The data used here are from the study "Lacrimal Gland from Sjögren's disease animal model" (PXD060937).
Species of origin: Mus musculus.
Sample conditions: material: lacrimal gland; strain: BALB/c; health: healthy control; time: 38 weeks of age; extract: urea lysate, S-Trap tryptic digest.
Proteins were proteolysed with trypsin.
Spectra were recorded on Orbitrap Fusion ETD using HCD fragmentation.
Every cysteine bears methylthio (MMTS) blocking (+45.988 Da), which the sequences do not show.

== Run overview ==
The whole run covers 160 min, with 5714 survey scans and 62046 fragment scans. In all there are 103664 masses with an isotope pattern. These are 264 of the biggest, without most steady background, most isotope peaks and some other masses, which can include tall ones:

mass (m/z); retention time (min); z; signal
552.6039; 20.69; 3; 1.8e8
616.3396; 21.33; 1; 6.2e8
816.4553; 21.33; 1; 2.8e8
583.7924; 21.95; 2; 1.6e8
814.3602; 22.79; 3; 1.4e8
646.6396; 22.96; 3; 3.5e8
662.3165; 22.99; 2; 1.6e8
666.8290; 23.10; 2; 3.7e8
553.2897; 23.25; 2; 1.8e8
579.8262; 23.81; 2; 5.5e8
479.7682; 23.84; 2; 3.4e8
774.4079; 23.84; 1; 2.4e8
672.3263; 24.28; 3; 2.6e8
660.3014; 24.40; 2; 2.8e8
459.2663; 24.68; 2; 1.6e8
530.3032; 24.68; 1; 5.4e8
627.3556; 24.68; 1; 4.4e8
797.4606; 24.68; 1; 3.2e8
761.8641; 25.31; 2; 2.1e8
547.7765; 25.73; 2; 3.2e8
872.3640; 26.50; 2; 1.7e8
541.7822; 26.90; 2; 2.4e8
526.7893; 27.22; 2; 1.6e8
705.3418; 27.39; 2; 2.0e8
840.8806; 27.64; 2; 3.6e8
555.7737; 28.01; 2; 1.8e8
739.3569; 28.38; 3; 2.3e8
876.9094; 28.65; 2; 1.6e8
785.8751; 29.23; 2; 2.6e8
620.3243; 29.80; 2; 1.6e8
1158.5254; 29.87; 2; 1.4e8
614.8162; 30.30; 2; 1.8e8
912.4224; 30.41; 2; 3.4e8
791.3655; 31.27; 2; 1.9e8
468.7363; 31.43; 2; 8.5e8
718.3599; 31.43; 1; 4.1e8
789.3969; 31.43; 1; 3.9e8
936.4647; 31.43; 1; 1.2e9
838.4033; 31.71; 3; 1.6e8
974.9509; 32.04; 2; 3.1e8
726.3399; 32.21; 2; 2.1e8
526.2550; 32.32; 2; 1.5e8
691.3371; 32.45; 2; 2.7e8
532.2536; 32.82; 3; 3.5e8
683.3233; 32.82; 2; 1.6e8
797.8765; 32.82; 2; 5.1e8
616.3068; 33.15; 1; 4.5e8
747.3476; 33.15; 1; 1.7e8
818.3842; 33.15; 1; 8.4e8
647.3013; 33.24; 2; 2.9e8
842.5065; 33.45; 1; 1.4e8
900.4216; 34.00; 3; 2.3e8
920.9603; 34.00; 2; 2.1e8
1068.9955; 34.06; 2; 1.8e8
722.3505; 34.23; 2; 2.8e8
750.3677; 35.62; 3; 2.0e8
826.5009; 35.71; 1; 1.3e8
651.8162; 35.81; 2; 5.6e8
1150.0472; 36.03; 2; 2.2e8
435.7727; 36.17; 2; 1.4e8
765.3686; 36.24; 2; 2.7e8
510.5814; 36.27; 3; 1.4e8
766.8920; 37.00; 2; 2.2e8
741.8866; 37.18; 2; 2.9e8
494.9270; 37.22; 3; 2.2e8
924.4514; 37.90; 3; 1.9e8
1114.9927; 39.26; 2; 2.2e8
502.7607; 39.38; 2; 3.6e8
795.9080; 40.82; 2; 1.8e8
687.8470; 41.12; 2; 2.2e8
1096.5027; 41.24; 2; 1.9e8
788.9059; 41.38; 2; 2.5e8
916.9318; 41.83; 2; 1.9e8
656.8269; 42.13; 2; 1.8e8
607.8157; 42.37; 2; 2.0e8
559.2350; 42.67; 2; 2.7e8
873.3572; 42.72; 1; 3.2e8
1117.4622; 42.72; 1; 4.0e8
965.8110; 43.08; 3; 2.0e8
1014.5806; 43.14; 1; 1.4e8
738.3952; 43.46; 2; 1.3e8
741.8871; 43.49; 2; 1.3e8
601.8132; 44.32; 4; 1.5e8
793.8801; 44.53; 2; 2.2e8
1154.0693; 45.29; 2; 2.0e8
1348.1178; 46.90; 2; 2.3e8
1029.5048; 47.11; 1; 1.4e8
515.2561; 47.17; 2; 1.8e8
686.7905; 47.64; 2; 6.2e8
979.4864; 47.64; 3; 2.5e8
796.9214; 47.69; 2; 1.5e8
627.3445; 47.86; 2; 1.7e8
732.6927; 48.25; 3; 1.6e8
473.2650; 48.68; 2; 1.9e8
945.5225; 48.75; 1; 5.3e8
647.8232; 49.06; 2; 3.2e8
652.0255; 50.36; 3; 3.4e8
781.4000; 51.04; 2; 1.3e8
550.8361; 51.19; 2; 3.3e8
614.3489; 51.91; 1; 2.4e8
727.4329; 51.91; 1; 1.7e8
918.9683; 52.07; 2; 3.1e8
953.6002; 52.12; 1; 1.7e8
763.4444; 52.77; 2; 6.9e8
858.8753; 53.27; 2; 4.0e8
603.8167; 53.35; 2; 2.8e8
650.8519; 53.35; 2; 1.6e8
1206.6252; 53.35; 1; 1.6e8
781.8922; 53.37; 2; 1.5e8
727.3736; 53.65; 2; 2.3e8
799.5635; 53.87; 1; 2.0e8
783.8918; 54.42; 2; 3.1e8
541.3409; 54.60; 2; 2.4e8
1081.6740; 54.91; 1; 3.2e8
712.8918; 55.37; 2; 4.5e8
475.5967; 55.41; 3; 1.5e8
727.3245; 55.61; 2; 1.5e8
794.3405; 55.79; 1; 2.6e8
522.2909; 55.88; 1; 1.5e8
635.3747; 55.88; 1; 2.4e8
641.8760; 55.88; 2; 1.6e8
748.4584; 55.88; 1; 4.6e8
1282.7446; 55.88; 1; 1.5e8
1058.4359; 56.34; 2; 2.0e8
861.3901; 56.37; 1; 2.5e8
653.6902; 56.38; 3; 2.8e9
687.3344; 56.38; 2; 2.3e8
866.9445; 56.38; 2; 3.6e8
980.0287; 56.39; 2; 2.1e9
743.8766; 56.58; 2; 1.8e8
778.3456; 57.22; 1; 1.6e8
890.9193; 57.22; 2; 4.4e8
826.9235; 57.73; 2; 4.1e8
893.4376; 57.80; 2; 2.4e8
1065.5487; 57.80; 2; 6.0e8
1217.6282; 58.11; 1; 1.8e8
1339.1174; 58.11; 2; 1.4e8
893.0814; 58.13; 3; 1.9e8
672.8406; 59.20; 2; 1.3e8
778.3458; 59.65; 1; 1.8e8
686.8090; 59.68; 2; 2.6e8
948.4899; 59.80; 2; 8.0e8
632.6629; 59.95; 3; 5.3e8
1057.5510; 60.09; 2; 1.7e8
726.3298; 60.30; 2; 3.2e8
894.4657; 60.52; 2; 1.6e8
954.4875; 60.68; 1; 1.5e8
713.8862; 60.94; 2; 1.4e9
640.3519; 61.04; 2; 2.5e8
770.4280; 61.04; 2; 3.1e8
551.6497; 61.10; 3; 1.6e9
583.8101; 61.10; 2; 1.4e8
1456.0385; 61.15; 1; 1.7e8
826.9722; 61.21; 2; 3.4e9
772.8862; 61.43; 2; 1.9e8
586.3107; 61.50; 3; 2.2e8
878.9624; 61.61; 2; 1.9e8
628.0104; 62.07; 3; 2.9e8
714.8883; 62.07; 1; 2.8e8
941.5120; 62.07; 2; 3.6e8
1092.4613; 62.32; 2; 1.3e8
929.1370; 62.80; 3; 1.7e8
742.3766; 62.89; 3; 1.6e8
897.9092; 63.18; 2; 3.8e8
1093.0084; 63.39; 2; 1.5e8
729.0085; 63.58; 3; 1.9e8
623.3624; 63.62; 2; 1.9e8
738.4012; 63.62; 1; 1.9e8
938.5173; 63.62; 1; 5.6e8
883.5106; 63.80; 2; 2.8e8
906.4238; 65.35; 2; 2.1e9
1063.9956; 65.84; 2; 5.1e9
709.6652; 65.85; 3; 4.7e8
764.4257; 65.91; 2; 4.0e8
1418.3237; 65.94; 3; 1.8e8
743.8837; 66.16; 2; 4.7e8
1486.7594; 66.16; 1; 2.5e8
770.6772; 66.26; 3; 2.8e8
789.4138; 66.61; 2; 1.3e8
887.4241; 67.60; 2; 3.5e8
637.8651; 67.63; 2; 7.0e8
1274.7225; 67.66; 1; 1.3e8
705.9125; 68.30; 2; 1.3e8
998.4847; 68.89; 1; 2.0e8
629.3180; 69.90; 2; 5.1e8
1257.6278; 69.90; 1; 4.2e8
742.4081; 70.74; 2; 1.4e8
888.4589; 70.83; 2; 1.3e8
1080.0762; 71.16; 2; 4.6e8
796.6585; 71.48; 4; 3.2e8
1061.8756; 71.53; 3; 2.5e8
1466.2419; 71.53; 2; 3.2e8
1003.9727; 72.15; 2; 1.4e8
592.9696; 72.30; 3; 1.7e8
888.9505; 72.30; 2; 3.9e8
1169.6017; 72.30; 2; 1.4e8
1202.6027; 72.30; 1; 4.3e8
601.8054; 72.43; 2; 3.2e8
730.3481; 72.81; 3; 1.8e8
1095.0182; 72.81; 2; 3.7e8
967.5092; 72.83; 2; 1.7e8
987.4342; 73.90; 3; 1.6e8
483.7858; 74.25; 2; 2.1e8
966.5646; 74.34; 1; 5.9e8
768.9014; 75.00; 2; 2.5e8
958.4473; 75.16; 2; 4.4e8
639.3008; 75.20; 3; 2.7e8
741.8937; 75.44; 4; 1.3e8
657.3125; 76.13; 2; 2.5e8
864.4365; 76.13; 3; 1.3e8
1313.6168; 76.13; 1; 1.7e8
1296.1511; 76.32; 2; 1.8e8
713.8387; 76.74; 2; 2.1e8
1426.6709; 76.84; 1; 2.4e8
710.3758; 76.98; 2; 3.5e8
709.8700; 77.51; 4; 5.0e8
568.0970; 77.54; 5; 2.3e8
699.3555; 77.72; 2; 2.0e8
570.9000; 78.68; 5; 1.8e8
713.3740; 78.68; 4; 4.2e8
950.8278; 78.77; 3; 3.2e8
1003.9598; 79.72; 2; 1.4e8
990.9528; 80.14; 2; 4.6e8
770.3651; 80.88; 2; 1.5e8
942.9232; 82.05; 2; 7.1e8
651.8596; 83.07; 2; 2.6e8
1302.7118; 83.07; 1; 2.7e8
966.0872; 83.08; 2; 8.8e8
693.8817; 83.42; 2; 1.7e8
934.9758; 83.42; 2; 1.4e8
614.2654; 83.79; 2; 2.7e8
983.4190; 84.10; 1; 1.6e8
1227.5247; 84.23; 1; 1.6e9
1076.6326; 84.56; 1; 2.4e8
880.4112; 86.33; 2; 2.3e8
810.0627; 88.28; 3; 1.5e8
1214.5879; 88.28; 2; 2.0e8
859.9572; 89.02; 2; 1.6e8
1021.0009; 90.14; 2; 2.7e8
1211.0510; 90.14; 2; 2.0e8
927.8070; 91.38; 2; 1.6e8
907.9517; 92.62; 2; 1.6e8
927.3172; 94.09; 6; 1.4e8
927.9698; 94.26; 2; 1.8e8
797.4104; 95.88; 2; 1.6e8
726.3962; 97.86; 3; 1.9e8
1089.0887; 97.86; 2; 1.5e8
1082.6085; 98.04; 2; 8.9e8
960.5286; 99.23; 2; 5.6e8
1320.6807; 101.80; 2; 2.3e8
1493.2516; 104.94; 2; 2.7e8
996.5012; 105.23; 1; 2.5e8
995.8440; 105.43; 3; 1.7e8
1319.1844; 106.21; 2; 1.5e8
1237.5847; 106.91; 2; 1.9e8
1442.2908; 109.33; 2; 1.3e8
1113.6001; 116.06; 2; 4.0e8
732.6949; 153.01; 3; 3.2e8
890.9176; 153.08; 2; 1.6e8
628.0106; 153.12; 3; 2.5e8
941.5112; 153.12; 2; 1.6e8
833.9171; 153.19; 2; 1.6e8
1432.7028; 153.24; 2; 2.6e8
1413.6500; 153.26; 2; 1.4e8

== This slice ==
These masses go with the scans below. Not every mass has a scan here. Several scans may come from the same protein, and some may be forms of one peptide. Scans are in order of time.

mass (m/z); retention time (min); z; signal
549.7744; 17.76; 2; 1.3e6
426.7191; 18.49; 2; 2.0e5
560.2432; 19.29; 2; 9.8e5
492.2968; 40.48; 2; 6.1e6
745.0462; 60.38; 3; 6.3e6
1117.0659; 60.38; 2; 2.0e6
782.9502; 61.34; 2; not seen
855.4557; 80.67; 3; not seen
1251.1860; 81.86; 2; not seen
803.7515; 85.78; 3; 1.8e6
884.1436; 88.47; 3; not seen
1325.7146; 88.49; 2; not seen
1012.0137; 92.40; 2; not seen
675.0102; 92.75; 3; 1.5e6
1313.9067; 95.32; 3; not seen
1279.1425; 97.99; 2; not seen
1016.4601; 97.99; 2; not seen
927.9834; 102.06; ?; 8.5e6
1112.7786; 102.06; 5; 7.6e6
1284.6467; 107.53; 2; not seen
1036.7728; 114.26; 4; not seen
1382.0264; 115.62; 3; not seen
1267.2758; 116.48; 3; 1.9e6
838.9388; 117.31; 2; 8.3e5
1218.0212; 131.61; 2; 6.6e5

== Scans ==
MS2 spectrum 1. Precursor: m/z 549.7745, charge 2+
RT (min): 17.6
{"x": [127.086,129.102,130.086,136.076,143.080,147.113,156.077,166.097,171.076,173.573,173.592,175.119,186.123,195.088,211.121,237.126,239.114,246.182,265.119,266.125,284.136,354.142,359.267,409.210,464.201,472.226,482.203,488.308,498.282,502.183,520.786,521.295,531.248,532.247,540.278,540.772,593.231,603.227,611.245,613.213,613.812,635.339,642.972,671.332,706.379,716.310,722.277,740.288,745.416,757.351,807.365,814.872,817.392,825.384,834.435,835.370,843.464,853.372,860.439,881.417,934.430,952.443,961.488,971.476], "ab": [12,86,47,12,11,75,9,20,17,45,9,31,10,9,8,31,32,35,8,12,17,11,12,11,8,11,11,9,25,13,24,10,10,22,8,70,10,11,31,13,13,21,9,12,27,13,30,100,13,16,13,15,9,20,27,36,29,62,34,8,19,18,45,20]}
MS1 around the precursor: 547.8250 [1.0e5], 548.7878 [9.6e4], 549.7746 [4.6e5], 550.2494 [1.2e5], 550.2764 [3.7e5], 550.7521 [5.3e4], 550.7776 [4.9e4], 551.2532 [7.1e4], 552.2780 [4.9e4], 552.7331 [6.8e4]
Peaks accounted for: 129.102: y1-H2O | 130.086: y1-NH3 | 147.113: y1 | 211.121: a2 | 239.114: b2 | 246.182: y2 | 354.142: b3 | 359.267: y3 | 482.203: b4 | 488.308: y4 | 502.183: internal DQEE | 540.772: prec-H2O 2+ | 593.231: b5-H2O | 611.245: b5 | 722.277: b6-H2O | 740.288: b6 | 745.416: y6 | 835.370: b7-H2O | 853.372: b7 | 860.439: y7 | 934.430: b8-H2O | 952.443: b8 | 961.488: y8
ID: HTDQEELVK - near certain

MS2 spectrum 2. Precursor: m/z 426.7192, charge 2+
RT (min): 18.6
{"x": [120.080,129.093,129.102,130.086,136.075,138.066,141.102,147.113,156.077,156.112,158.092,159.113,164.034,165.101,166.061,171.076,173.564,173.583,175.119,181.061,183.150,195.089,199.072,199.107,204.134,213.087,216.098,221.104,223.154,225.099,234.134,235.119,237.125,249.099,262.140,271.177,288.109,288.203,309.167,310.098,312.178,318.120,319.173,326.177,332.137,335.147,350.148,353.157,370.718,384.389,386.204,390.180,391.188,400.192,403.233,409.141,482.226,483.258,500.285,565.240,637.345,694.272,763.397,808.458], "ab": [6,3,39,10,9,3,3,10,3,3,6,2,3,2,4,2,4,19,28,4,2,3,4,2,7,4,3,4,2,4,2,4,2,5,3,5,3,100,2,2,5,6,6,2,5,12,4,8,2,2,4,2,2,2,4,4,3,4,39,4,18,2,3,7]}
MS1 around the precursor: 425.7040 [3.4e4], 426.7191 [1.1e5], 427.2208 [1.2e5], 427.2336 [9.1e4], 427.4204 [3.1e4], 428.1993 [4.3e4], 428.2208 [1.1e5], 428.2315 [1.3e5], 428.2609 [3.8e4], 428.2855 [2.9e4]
Peaks accounted for: none made
ID: unidentified

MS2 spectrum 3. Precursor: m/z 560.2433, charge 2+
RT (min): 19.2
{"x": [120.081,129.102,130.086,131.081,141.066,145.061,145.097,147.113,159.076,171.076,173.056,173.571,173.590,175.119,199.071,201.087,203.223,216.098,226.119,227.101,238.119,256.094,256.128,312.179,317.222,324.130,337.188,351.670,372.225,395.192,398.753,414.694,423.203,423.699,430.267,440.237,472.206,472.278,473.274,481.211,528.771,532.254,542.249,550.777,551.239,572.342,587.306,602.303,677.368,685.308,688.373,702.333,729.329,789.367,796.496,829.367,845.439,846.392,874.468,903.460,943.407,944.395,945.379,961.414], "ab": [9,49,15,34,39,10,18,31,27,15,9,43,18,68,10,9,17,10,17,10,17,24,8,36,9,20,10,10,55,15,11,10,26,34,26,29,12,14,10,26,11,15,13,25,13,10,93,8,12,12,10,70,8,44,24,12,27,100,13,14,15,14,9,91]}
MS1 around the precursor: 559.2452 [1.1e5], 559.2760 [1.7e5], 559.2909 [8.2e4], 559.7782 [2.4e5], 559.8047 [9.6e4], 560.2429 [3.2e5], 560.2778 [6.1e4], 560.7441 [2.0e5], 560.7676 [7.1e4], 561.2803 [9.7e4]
Peaks accounted for: 120.081: F immonium | 131.081: a2 | 141.066: b2-H2O | 145.061: internal GS | 159.076: b2 | 173.056: internal DG | 175.119: y1 | 256.094: b3-H2O | 312.179: y2 | 351.670: y5 2+ | 414.694: y7-H2O 2+ | 423.699: y7 2+ | 440.237: y3 | 472.206: y8-H2O 2+ | 481.211: y8 2+ | 551.239: prec-H2O 2+ | 587.306: y4 | 685.308: y5-NH3 | 702.333: y5 | 789.367: y6 | 829.367: y7-NH3 | 846.392: y7 | 943.407: y8-H2O | 944.395: y8-NH3 | 945.379: b9 | 961.414: y8
ID: GTDGSDFQHR - near certain

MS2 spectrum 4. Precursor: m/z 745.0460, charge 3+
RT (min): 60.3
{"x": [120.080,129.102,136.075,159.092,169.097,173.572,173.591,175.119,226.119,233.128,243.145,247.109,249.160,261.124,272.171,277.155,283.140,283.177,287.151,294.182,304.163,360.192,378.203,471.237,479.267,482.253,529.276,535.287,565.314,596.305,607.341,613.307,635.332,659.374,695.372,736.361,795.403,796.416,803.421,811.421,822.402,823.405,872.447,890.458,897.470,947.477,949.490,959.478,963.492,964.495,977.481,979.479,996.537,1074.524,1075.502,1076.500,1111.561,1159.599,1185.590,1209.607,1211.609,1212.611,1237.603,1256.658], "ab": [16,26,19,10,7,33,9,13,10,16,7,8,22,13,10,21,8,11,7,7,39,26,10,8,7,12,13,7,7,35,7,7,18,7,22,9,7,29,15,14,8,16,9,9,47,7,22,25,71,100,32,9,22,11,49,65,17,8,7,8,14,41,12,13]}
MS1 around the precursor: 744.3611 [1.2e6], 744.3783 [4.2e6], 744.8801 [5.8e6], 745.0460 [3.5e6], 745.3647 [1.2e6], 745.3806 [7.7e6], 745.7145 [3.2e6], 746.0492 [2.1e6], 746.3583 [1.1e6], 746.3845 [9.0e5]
Peaks accounted for: 120.080: F immonium | 129.102: y1-H2O | 136.075: Y immonium | 277.155: y2-NH3 | 287.151: b2-NH3 | 294.182: y2 | 360.192: internal PYV | 471.237: b4-NH3 | 596.305: y6 | 607.341: a5 | 635.332: b5 | 695.372: y7 | 796.416: y8 | 803.421: b7 | 872.447: b8-H2O | 890.458: b8 | 897.470: y9 | 949.490: a9 | 959.478: b9-H2O | 977.481: b9 | 996.537: y10 | 1159.599: y11 | 1209.607: a11 | 1237.603: b11 | 1256.658: y12
ID: FRPSFPASSPYVTTVGGTSFK - near certain

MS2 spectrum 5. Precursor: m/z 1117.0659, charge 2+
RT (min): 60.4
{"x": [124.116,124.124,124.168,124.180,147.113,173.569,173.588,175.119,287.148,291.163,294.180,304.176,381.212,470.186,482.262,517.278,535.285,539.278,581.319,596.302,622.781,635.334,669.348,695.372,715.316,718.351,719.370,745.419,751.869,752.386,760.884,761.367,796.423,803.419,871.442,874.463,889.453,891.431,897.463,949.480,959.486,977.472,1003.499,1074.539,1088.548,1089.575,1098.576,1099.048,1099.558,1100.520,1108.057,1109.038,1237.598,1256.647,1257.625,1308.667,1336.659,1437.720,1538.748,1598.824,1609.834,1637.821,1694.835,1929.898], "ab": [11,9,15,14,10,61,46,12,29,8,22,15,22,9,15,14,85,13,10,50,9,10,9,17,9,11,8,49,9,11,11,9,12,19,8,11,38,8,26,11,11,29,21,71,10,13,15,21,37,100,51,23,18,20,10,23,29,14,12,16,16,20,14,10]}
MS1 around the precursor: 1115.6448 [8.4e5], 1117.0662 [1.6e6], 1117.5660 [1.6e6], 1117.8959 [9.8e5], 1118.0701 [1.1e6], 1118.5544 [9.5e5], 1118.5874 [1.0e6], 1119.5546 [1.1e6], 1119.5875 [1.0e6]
Same neutral mass as scan 4, in a different charge state and at about the same time. The peaks in common include that scan's b9, b11, y2, y6, y7, y8, y9 and y12.
Peaks accounted for: 147.113: y1 | 287.148: b2-NH3 | 294.180: y2 | 304.176: b2 | 381.212: y3 | 482.262: y4 | 539.278: y5 | 596.302: y6 | 635.334: b5 | 695.372: y7 | 719.370: b13 2+ | 760.884: b14-H2O 2+ | 761.367: b14-NH3 2+ | 796.423: y8 | 803.419: b7 | 897.463: y9 | 959.486: b9-H2O | 977.472: b9 | 1074.539: b10 | 1108.057: prec-H2O 2+ | 1237.598: b11 | 1256.647: y12 | 1308.667: a12 | 1336.659: b12 | 1437.720: b13 | 1538.748: b14 | 1598.824: y16 | 1609.834: a15 | 1637.821: b15 | 1694.835: b16
ID: FRPSFPASSPYVTTVGGTSFK - near certain

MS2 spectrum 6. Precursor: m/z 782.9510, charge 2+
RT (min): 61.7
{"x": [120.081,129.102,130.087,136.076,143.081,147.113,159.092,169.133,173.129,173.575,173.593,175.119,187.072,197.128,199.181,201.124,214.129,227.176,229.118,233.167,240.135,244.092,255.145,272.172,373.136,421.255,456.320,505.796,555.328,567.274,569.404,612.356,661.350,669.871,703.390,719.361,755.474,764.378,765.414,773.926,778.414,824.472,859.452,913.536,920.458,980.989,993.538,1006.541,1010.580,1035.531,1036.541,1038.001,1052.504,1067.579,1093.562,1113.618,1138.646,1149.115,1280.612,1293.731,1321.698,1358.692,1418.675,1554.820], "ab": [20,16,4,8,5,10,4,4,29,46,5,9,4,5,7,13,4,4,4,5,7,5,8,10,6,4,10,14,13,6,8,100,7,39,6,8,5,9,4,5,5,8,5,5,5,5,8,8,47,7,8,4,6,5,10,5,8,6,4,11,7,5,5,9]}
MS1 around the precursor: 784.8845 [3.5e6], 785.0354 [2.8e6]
Peaks accounted for: 120.081: F immonium | 175.119: y1 | 199.181: a2 | 201.124: internal LN[Deamidated]-CO | 214.129: internal GR | 227.176: b2 | 229.118: internal LN[Deamidated] | 255.145: y2-NH3 | 272.172: y2 | 505.796: y9 2+ | 555.328: b5 | 612.356: y11 2+ | 661.350: y12-NH3 2+ | 669.871: y12 2+ | 703.390: y6 | 913.536: y8 | 1010.580: y9 | 1293.731: b12 | 1321.698: y12-NH3
ID: ILN[Deamidated]GRPPLGFLNPR - near certain

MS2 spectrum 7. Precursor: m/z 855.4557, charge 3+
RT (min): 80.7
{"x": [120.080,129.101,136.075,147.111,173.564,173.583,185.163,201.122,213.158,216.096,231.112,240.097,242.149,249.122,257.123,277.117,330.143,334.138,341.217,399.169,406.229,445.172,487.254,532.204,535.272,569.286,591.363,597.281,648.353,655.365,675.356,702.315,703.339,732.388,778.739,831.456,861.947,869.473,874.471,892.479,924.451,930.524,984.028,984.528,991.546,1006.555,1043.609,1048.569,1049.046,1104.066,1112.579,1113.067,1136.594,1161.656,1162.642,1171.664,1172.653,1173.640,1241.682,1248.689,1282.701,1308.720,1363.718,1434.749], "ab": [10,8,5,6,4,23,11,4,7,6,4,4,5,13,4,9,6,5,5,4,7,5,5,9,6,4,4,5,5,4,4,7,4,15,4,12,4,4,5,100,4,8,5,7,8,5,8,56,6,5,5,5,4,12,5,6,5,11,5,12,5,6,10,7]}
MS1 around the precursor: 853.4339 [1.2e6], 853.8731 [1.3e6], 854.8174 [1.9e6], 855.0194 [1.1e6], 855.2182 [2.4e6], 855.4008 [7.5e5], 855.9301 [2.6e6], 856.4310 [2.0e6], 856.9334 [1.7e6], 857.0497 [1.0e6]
Peaks accounted for: 129.101: y1-H2O | 147.111: y1 | 185.163: a2 | 213.158: b2 | 341.217: b3 | 675.356: y6 | 732.388: y7 | 831.456: y8 | 924.451: b8-NH3 | 930.524: y9 | 984.028: y18 2+ | 984.528: y18 2+ M+1 | 1043.609: y10 | 1104.066: y20-NH3 2+ | 1112.579: y20 2+ | 1171.664: y11 | 1308.720: y12
ID: VLQQETEIDSIHQLVVGATENIK - near certain
Looks chimeric with: EFADSLGVPFLETSAK/2 at m/z 855.93, with 277.117: b2 | 406.229: y4 | 535.272: y5 | 648.353: y6 | 892.479: y8 | 991.546: y9 | 1048.569: y10 | 1161.656: y11 | 1248.689: y12 | 1434.749: y14

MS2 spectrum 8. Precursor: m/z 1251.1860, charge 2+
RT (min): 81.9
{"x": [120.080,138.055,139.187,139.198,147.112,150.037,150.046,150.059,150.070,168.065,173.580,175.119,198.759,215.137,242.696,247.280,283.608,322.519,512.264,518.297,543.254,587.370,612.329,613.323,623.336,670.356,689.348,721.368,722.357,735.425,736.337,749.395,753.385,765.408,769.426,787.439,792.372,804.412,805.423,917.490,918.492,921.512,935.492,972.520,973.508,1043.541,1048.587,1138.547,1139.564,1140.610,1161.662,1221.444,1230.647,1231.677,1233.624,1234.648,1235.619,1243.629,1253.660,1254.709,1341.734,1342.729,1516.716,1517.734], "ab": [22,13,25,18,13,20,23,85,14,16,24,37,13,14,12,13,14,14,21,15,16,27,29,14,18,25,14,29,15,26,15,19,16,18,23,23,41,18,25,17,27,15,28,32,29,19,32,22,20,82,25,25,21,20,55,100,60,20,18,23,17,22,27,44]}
Peaks accounted for: 147.112: y1 | 721.368: b7 | 804.412: y7 | 917.490: b9-H2O | 935.492: b9 | 972.520: y9 | 1043.541: y10 | 1048.587: b10 | 1140.610: y11 | 1161.662: b11 | 1231.677: b12-NH3 | 1253.660: y12
ID: HAAQELATLLLSLPAPASVQQQSK - very likely

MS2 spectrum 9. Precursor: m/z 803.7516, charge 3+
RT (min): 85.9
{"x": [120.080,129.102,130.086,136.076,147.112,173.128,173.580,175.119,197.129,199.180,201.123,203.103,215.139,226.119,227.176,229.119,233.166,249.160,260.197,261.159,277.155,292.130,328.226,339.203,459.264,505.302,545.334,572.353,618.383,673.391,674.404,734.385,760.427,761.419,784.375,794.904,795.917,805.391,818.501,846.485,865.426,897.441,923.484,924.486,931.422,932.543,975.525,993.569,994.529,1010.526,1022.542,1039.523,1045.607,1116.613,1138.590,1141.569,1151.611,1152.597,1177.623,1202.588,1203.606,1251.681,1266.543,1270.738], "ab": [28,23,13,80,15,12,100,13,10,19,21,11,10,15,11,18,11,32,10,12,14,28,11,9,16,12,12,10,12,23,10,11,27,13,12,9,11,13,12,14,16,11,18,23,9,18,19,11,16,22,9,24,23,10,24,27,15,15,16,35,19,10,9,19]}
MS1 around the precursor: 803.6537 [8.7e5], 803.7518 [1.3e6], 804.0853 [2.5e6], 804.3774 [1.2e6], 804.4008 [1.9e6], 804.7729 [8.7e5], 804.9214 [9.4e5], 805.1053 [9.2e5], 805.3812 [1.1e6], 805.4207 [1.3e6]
Peaks accounted for: 129.102: y1-H2O | 130.086: y1-NH3 | 136.076: Y immonium | 147.112: y1 | 199.180: a2 | 227.176: b2 | 260.197: y2 | 328.226: b3 | 459.264: b4 | 545.334: y5 | 572.353: b5 | 673.391: y7 | 760.427: y8 | 923.484: y9 | 1022.542: y10 | 1141.569: b11-H2O | 1151.611: y11
ID: IITMLPSSMNAVEVYSGAN[Deamidated]GILK - very likely

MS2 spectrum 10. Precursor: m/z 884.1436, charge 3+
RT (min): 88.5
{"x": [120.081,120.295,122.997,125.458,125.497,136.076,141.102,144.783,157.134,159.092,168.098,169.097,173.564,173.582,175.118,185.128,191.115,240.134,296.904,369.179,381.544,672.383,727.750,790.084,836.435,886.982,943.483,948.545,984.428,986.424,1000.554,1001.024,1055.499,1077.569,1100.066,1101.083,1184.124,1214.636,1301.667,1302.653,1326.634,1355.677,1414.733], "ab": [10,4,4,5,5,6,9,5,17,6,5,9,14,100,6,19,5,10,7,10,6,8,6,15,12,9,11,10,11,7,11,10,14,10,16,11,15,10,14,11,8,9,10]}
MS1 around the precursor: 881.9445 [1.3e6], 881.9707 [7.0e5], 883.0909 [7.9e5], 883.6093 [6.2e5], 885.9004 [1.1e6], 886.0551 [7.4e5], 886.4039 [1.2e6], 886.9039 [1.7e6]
Peaks accounted for: 136.076: Y immonium | 157.134: a2 | 175.118: y1 | 185.128: b2 | 240.134: internal PAA | 369.179: internal PAAE | 672.383: y5 | 943.483: y16 2+ | 948.545: y7 | 1077.569: y8 | 1100.066: y19 2+ | 1184.124: y21 2+ | 1214.636: y9 | 1301.667: y10 | 1414.733: y11
ID: ALVPAAELLDSGVISHELYQQLQR - very likely

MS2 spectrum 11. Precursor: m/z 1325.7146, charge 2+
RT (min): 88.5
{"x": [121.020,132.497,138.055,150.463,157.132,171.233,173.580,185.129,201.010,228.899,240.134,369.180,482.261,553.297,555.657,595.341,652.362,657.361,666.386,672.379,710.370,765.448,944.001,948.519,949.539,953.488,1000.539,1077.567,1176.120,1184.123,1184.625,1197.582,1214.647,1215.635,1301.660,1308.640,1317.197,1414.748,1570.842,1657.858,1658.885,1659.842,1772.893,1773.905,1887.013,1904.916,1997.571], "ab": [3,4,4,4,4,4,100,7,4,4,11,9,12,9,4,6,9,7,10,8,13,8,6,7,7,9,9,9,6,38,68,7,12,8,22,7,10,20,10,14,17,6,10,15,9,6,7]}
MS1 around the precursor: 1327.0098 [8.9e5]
Same neutral mass as scan 10, in a different charge state and at about the same time. Recurring here: that scan's b2, y5, y8, y9, y10, y11 and y21 2+.
Peaks accounted for: 157.132: a2 | 185.129: b2 | 240.134: internal PAA | 482.261: internal PAAEL | 652.362: b7 | 672.379: y5 | 765.448: b8 | 948.519: y7 | 1077.567: y8 | 1184.123: y21 2+ | 1184.625: y21 2+ M+1 | 1197.582: y9-NH3 | 1214.647: y9 | 1301.660: y10 | 1317.197: prec-NH3 2+ | 1414.748: y11 | 1570.842: y13 | 1657.858: y14 | 1772.893: y15 | 1773.905: y15 M+1
ID: ALVPAAELLDSGVISHELYQQLQR - near certain

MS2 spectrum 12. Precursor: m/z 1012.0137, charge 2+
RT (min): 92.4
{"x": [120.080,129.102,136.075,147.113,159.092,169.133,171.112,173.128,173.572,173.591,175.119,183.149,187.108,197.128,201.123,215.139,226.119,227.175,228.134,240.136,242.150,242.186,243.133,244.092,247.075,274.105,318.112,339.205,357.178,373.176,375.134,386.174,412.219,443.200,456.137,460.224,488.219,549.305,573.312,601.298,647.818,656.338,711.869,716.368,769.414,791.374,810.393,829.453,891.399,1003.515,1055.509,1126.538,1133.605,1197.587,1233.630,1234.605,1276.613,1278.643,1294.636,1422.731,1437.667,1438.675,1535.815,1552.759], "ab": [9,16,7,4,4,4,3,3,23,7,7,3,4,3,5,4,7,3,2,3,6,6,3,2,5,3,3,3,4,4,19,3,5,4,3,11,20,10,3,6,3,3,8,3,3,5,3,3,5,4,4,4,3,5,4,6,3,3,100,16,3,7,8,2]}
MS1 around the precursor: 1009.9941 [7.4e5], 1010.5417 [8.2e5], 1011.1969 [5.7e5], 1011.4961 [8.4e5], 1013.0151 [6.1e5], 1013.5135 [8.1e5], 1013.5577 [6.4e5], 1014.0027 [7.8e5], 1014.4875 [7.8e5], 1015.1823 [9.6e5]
Peaks accounted for: 171.112: internal GL | 173.128: internal SL-CO | 175.119: y1 | 187.108: internal VS | 201.123: internal SL | 227.175: internal LL | 240.136: internal PAA | 242.150: internal AGL | 242.186: internal LK | 247.075: b2 | 318.112: b3 | 375.134: b4 | 460.224: a5 | 488.219: b5 | 573.312: a6 | 601.298: b6 | 647.818: y12 2+ | 711.869: y13 2+ | 1003.515: prec-NH3 2+ | 1055.509: y9 | 1126.538: y10 | 1197.587: y11 | 1276.613: y12-H2O | 1294.636: y12 | 1422.731: y13 | 1535.815: y14
ID: DMAGLLKPAACTMLVSSLR - near certain

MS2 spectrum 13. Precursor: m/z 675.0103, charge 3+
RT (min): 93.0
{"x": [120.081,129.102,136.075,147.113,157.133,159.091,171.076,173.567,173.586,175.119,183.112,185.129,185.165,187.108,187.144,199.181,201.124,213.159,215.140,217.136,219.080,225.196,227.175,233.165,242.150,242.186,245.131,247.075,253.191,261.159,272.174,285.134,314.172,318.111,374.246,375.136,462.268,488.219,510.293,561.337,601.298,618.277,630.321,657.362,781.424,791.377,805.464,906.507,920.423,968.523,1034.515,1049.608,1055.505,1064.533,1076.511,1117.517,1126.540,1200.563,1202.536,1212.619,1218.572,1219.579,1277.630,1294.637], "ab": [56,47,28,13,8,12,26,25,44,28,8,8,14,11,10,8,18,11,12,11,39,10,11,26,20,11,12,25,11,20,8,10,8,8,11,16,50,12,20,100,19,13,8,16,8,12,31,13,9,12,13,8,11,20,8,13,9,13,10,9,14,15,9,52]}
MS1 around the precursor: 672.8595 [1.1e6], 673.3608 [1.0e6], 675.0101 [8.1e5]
The same neutral mass as scan 12, at another charge. The peaks in common include that scan's b3, b4, b5, b6, y1, y9, y10 and y12.
Peaks accounted for: 175.119: y1 | 183.112: internal SL-H2O | 185.165: internal LV-CO | 187.108: internal VS | 199.181: internal LL-CO | 201.124: internal SL | 213.159: internal LV | 217.136: internal ML-CO | 219.080: a2 | 227.175: internal LL | 242.150: internal AGL | 242.186: internal LK | 245.131: internal ML | 247.075: b2 | 318.111: b3 | 375.136: b4 | 462.268: y4 | 488.219: b5 | 561.337: y5 | 601.298: b6 | 805.464: y7 | 906.507: y8 | 968.523: b10 | 1055.505: y9 | 1117.517: b11 | 1126.540: y10 | 1200.563: b12-H2O | 1218.572: b12 | 1219.579: b12 M+1 | 1294.637: y12
ID: DMAGLLKPAACTMLVSSLR - near certain

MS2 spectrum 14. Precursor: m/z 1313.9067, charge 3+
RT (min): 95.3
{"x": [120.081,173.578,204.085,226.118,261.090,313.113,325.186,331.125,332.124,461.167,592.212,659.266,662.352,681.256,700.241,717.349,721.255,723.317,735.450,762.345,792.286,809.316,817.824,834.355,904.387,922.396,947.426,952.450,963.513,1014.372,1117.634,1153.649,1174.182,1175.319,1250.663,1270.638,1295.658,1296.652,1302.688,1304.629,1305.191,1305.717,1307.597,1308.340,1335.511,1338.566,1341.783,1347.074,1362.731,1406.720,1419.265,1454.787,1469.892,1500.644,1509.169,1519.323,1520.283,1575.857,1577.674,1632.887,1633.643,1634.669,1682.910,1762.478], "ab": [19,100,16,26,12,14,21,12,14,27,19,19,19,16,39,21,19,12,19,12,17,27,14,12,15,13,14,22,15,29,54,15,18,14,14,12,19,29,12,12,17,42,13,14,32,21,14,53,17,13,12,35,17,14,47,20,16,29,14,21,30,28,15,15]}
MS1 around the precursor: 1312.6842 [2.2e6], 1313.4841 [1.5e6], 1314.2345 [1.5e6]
Peaks accounted for: 120.081: F immonium | 313.113: b3-H2O | 325.186: internal PQV | 331.125: b3 | 461.167: b4-NH3 | 592.212: b5-NH3 | 700.241: y6 | 721.255: b6-NH3 | 792.286: b7-NH3 | 809.316: b7 | 904.387: b8-H2O | 922.396: b8 | 1014.372: y10 | 1335.511: y13 | 1338.566: y27-NH3 2+ | 1347.074: y27 2+ | 1500.644: y30-NH3 2+ | 1509.169: y30 2+ | 1633.643: y17
ID: QSDFMEALPQVPGSFMEGQLLGPGSPSHGAADCGGCLR selected as M+1 - toss-up

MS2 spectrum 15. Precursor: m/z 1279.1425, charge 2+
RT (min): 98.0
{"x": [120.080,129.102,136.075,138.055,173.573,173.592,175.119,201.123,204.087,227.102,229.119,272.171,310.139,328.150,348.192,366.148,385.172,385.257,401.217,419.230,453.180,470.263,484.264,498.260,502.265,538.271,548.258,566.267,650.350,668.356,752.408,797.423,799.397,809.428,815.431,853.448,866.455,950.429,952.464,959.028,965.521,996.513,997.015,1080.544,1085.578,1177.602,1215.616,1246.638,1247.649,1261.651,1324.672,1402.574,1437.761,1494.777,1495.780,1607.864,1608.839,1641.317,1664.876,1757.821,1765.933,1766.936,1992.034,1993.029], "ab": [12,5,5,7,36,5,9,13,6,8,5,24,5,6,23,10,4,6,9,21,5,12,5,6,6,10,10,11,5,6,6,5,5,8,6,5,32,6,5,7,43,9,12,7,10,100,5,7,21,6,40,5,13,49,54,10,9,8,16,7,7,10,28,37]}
Peaks accounted for: 120.080: F immonium | 136.075: Y immonium | 175.119: y1 | 201.123: b2 | 227.102: internal PE | 272.171: y2 | 310.139: internal PET-H2O | 328.150: internal PET | 348.192: b3 | 366.148: internal FAM[Oxidation] | 385.172: internal PETG | 385.257: y3 | 401.217: b4-H2O | 419.230: b4 | 498.260: internal PETGI | 502.265: b5-CH4SO | 538.271: a5 | 548.258: b5-H2O | 566.267: b5 | 752.408: y6 | 809.428: y7 | 866.455: y8 | 950.429: b9 | 965.521: y9 | 996.513: y19 2+ | 997.015: y19 2+ M+1 | 1080.544: y10 | 1177.602: y11 | 1215.616: b12-H2O | 1324.672: y12 | 1437.761: y13 | 1494.777: y14 | 1495.780: y14 M+1 | 1607.864: y15 | 1664.876: y16 | 1765.933: y17 | 1766.936: y17 M+1 | 1992.034: y19 | 1993.029: y19 M+1
ID: SLFAM[Oxidation]PETGIGLFPDVGGGYFLPR - near certain

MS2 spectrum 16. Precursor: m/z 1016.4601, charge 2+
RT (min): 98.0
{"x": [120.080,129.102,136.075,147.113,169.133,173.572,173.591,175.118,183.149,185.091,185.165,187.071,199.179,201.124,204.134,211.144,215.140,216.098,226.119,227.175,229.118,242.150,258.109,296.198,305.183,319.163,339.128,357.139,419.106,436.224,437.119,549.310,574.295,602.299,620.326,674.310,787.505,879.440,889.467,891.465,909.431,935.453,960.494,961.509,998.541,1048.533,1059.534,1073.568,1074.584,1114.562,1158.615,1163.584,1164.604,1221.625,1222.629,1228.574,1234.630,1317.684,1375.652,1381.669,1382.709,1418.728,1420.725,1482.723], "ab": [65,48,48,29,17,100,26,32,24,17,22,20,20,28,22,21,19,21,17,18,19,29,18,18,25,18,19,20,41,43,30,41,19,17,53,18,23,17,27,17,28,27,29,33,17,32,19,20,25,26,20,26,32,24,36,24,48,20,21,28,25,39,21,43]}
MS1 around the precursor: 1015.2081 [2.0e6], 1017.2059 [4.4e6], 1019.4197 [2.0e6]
Peaks accounted for: 129.102: y1-H2O | 147.113: y1 | 187.071: b2 | 204.134: y2 | 305.183: y3 | 419.106: b4-H2O | 436.224: y4 | 437.119: b4 | 549.310: y5 | 1163.584: y11 | 1234.630: y12 | 1381.669: y13 | 1482.723: y14
ID: ADCTITM[Oxidation]ADSDLLALMTGK - near certain

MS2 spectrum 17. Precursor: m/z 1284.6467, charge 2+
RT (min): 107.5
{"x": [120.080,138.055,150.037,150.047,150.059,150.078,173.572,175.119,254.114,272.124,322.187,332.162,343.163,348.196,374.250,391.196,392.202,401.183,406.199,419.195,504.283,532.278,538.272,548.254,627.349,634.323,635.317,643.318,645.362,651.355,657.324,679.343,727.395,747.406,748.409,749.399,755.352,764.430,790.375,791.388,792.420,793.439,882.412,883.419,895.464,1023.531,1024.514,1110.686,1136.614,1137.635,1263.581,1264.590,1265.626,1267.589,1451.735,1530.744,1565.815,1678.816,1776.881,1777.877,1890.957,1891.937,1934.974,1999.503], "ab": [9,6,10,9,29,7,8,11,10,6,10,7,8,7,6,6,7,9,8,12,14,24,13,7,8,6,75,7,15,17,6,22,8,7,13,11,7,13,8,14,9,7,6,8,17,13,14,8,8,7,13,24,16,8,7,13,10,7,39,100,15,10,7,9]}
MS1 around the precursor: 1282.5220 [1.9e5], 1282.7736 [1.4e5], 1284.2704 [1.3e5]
Peaks accounted for: 120.080: F immonium | 175.119: y1 | 254.114: internal PSS-H2O | 272.124: internal PSS | 322.187: y2 | 332.162: b3 | 348.196: internal SFL | 391.196: a4 | 401.183: b4-H2O | 419.195: b4 | 532.278: internal PSSFL | 538.272: y4 | 548.254: b5-H2O | 635.317: y5 | 645.362: internal PSSFLL | 651.355: a6 | 679.343: b6 | 748.409: y6 | 792.420: b7 | 895.464: y7 | 1023.531: y8 | 1136.614: y9 | 1776.881: y14
ID: FPSSFLLPDNWQLQFIPSEFR - near certain

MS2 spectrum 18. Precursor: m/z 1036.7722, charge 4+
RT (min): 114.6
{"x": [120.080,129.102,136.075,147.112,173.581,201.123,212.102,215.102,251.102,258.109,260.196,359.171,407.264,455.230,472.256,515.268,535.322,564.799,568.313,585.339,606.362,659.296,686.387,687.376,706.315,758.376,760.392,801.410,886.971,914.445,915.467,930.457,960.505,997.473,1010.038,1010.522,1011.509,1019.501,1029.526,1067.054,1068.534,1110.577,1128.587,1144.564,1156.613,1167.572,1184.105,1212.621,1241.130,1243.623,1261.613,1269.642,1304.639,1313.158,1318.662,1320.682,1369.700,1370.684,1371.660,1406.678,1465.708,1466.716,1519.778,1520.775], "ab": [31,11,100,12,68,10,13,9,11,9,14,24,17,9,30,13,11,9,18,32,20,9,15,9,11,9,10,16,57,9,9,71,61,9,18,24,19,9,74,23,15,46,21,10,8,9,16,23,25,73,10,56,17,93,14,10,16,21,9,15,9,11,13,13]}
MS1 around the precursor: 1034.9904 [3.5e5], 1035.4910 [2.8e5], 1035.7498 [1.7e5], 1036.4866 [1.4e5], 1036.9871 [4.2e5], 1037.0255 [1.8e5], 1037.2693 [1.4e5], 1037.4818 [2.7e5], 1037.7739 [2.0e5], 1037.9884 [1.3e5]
Peaks accounted for: 120.080: F immonium | 129.102: y1-H2O | 136.075: Y immonium | 147.112: y1 | 201.123: internal IS | 212.102: b2 | 215.102: internal VD | 258.109: internal QE | 260.196: y2 | 359.171: b3 | 407.264: y3 | 455.230: b4-NH3 | 472.256: b4 | 535.322: y4 | 568.313: b5-NH3 | 585.339: b5 | 606.362: y5 | 686.387: b6 | 760.392: y13 2+ | 801.410: b7 | 886.971: y15 2+ | 930.457: b8 | 960.505: y16 2+ | 1010.038: y17 2+ | 1011.509: b9-H2O | 1029.526: b9 | 1067.054: y18 2+ | 1110.577: y19 2+ | 1128.587: b10 | 1184.105: y20 2+ | 1212.621: y21 2+ | 1241.130: y22 2+ | 1243.623: b11 | 1269.642: y23 2+ | 1304.639: b24-NH3 2+ | 1313.158: b24 2+ | 1369.700: y25 2+ | 1406.678: b12 | 1519.778: b13 | 1520.775: b13 M+1
ID: NPFLITDEVVDYISGGGFSNVFPRPPYQEEAVAQFLK - very likely

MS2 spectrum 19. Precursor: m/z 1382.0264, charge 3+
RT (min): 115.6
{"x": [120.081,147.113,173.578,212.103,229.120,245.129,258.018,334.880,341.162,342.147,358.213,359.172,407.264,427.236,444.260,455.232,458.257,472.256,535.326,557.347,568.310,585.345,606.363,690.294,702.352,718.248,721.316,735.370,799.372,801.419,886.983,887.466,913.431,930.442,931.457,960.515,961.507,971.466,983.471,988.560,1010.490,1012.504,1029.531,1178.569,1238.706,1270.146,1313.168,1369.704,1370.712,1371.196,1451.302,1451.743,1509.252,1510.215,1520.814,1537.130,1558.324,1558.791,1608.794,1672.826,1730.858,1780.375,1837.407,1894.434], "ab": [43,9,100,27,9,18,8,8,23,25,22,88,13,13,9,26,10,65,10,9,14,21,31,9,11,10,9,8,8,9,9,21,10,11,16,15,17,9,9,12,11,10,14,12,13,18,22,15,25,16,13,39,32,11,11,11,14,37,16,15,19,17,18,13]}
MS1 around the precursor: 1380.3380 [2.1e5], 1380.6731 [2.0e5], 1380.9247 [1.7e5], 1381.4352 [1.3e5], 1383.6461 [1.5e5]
Same neutral mass as scan 18, at another charge. Shared peaks include scan 18's b24 2+, y1, y3, y4, y5, y15 2+, y16 2+ and y25 2+.
Peaks accounted for: 120.081: F immonium | 147.113: y1 | 212.103: b2 | 229.120: internal EV | 245.129: internal PF | 341.162: b3-H2O | 342.147: b3-NH3 | 358.213: internal PFL | 359.172: b3 | 407.264: y3 | 444.260: y8-H2O 2+ | 455.232: b4-NH3 | 472.256: b4 | 535.326: y4 | 557.347: a5 | 568.310: b5-NH3 | 585.345: b5 | 606.363: y5 | 801.419: b7 | 886.983: y15 2+ | 913.431: b8-NH3 | 930.442: b8 | 960.515: y16 2+ | 1012.504: b9-NH3 | 1029.531: b9 | 1313.168: b24 2+ | 1369.704: y25 2+ | 1780.375: y32 2+
ID: NPFLITDEVVDYISGGGFSNVFPRPPYQEEAVAQFLK - very likely

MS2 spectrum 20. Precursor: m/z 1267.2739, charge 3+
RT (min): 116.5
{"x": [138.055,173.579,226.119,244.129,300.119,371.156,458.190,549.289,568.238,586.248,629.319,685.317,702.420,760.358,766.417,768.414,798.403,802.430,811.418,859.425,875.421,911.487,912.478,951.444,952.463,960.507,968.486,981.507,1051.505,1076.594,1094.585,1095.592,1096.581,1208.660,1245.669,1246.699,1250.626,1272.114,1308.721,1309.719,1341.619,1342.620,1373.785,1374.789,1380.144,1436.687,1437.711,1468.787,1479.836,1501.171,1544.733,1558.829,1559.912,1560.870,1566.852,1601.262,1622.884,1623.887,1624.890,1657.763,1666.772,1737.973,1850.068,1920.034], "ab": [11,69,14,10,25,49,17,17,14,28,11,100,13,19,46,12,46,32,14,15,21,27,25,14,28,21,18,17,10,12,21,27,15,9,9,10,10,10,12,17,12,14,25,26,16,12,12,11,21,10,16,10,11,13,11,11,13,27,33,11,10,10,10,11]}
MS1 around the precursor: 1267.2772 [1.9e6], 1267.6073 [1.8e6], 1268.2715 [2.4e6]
Peaks accounted for: 226.119: b3-H2O | 244.129: b3 | 549.289: y5 | 802.430: y8 | 951.444: y9 | 1342.620: b13-NH3
ID: VGSVQELSELSETVLETLHDAMHETLCPGVTDVSK - toss-up

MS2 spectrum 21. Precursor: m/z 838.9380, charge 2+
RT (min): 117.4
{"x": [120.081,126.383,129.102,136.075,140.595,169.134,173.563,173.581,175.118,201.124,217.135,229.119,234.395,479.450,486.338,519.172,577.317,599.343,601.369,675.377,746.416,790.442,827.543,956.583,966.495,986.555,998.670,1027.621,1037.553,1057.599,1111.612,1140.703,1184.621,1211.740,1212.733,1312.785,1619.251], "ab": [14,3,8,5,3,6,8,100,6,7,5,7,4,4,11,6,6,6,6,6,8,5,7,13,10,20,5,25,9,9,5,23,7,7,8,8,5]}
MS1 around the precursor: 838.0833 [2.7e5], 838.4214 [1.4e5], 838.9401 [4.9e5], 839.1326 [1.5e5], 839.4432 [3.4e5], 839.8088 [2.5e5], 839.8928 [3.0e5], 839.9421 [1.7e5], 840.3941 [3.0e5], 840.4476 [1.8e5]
Peaks accounted for: 175.118: y1 | 486.338: y4 | 519.172: b5-H2O | 601.369: y5 | 827.543: y7 | 956.583: y8 | 1027.621: y9 | 1140.703: y10 | 1211.740: y11 | 1212.733: y11 M+1 | 1312.785: y12
ID: SCQTALAEILDVLVR - near certain

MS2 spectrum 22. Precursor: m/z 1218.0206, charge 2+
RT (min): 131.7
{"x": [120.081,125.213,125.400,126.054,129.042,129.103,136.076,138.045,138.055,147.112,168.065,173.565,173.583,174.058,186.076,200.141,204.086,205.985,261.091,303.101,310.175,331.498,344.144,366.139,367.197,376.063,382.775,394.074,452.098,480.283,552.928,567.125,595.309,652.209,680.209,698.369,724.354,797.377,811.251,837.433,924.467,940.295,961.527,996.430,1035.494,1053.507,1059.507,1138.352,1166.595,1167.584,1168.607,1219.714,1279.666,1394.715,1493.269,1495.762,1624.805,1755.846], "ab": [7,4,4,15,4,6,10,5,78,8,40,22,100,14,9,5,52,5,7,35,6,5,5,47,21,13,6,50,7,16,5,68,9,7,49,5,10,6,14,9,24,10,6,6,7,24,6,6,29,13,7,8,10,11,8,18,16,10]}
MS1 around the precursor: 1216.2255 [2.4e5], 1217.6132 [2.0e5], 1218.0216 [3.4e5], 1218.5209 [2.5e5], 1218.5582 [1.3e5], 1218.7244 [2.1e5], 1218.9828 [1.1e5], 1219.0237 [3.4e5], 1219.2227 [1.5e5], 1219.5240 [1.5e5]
Peaks accounted for: 129.103: y1-H2O | 136.076: Y immonium | 147.112: y1 | 174.058: b1 | 261.091: internal ME | 303.101: b2 | 310.175: y2 | 367.197: y3 | 376.063: internal ECD-H2O | 394.074: internal ECD | 452.098: b3 | 480.283: y4 | 567.125: b4 | 595.309: y5 | 680.209: b5 | 724.354: y6 | 811.251: b6 | 837.433: y7 | 924.467: y8 | 940.295: b7 | 1035.494: y9-H2O | 1053.507: y9 | 1138.352: b9-H2O | 1166.595: y10 | 1279.666: y11 | 1394.715: y12 | 1495.762: y13 | 1624.805: y14 | 1755.846: y15
ID: [Acetyl]-MECDLMETDILESLEDLGYK - near certain

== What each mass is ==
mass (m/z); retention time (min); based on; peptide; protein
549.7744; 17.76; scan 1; HTDQEELVK; Col6a3
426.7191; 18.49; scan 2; unassigned; -
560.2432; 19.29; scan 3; GTDGSDFQHR; Jagn1
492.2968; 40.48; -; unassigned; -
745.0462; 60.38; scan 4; FRPSFPASSPYVTTVGGTSFK; Tpp1
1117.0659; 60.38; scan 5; FRPSFPASSPYVTTVGGTSFK; Tpp1
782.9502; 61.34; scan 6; ILN[Deamidated]GRPPLGFLNPR; Tpp1
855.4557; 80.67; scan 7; VLQQETEIDSIHQLVVGATENIK; Stx18
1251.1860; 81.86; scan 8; HAAQELATLLLSLPAPASVQQQSK; Ubr4
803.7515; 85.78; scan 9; IITMLPSSMNAVEVYSGAN[Deamidated]GILK; Hibadh
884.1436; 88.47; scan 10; ALVPAAELLDSGVISHELYQQLQR; Plec
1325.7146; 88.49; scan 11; ALVPAAELLDSGVISHELYQQLQR; Plec
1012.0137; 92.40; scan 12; DMAGLLKPAACTMLVSSLR; Pc
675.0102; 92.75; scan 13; DMAGLLKPAACTMLVSSLR; Pc
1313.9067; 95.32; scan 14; QSDFMEALPQVPGSFMEGQLLGPGSPSHGAADCGGCLR selected as M+1 (uncertain); Gorasp1, if the peptide is right
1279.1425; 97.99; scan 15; SLFAM[Oxidation]PETGIGLFPDVGGGYFLPR; Hibch
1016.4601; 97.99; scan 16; ADCTITM[Oxidation]ADSDLLALMTGK; Scp2
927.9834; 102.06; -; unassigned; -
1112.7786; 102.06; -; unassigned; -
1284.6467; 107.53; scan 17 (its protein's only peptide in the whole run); FPSSFLLPDNWQLQFIPSEFR; Alg9 (rests on one peptide)
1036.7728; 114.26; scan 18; NPFLITDEVVDYISGGGFSNVFPRPPYQEEAVAQFLK; Tpp1
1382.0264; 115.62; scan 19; NPFLITDEVVDYISGGGFSNVFPRPPYQEEAVAQFLK; Tpp1
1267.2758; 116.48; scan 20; VGSVQELSELSETVLETLHDAMHETLCPGVTDVSK (uncertain); Col6a3, if the peptide is right
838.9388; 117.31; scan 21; SCQTALAEILDVLVR; Iars2
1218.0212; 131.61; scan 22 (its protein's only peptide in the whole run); [Acetyl]-MECDLMETDILESLEDLGYK; Fam98a (rests on one peptide)

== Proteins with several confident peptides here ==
- Scans 4, 5, 6, 18 and 19: 3 peptides of Tripeptidyl-peptidase 1 (Tpp1, O89023). These scans cover residues 373-430 and 492-505 of its 562 residues.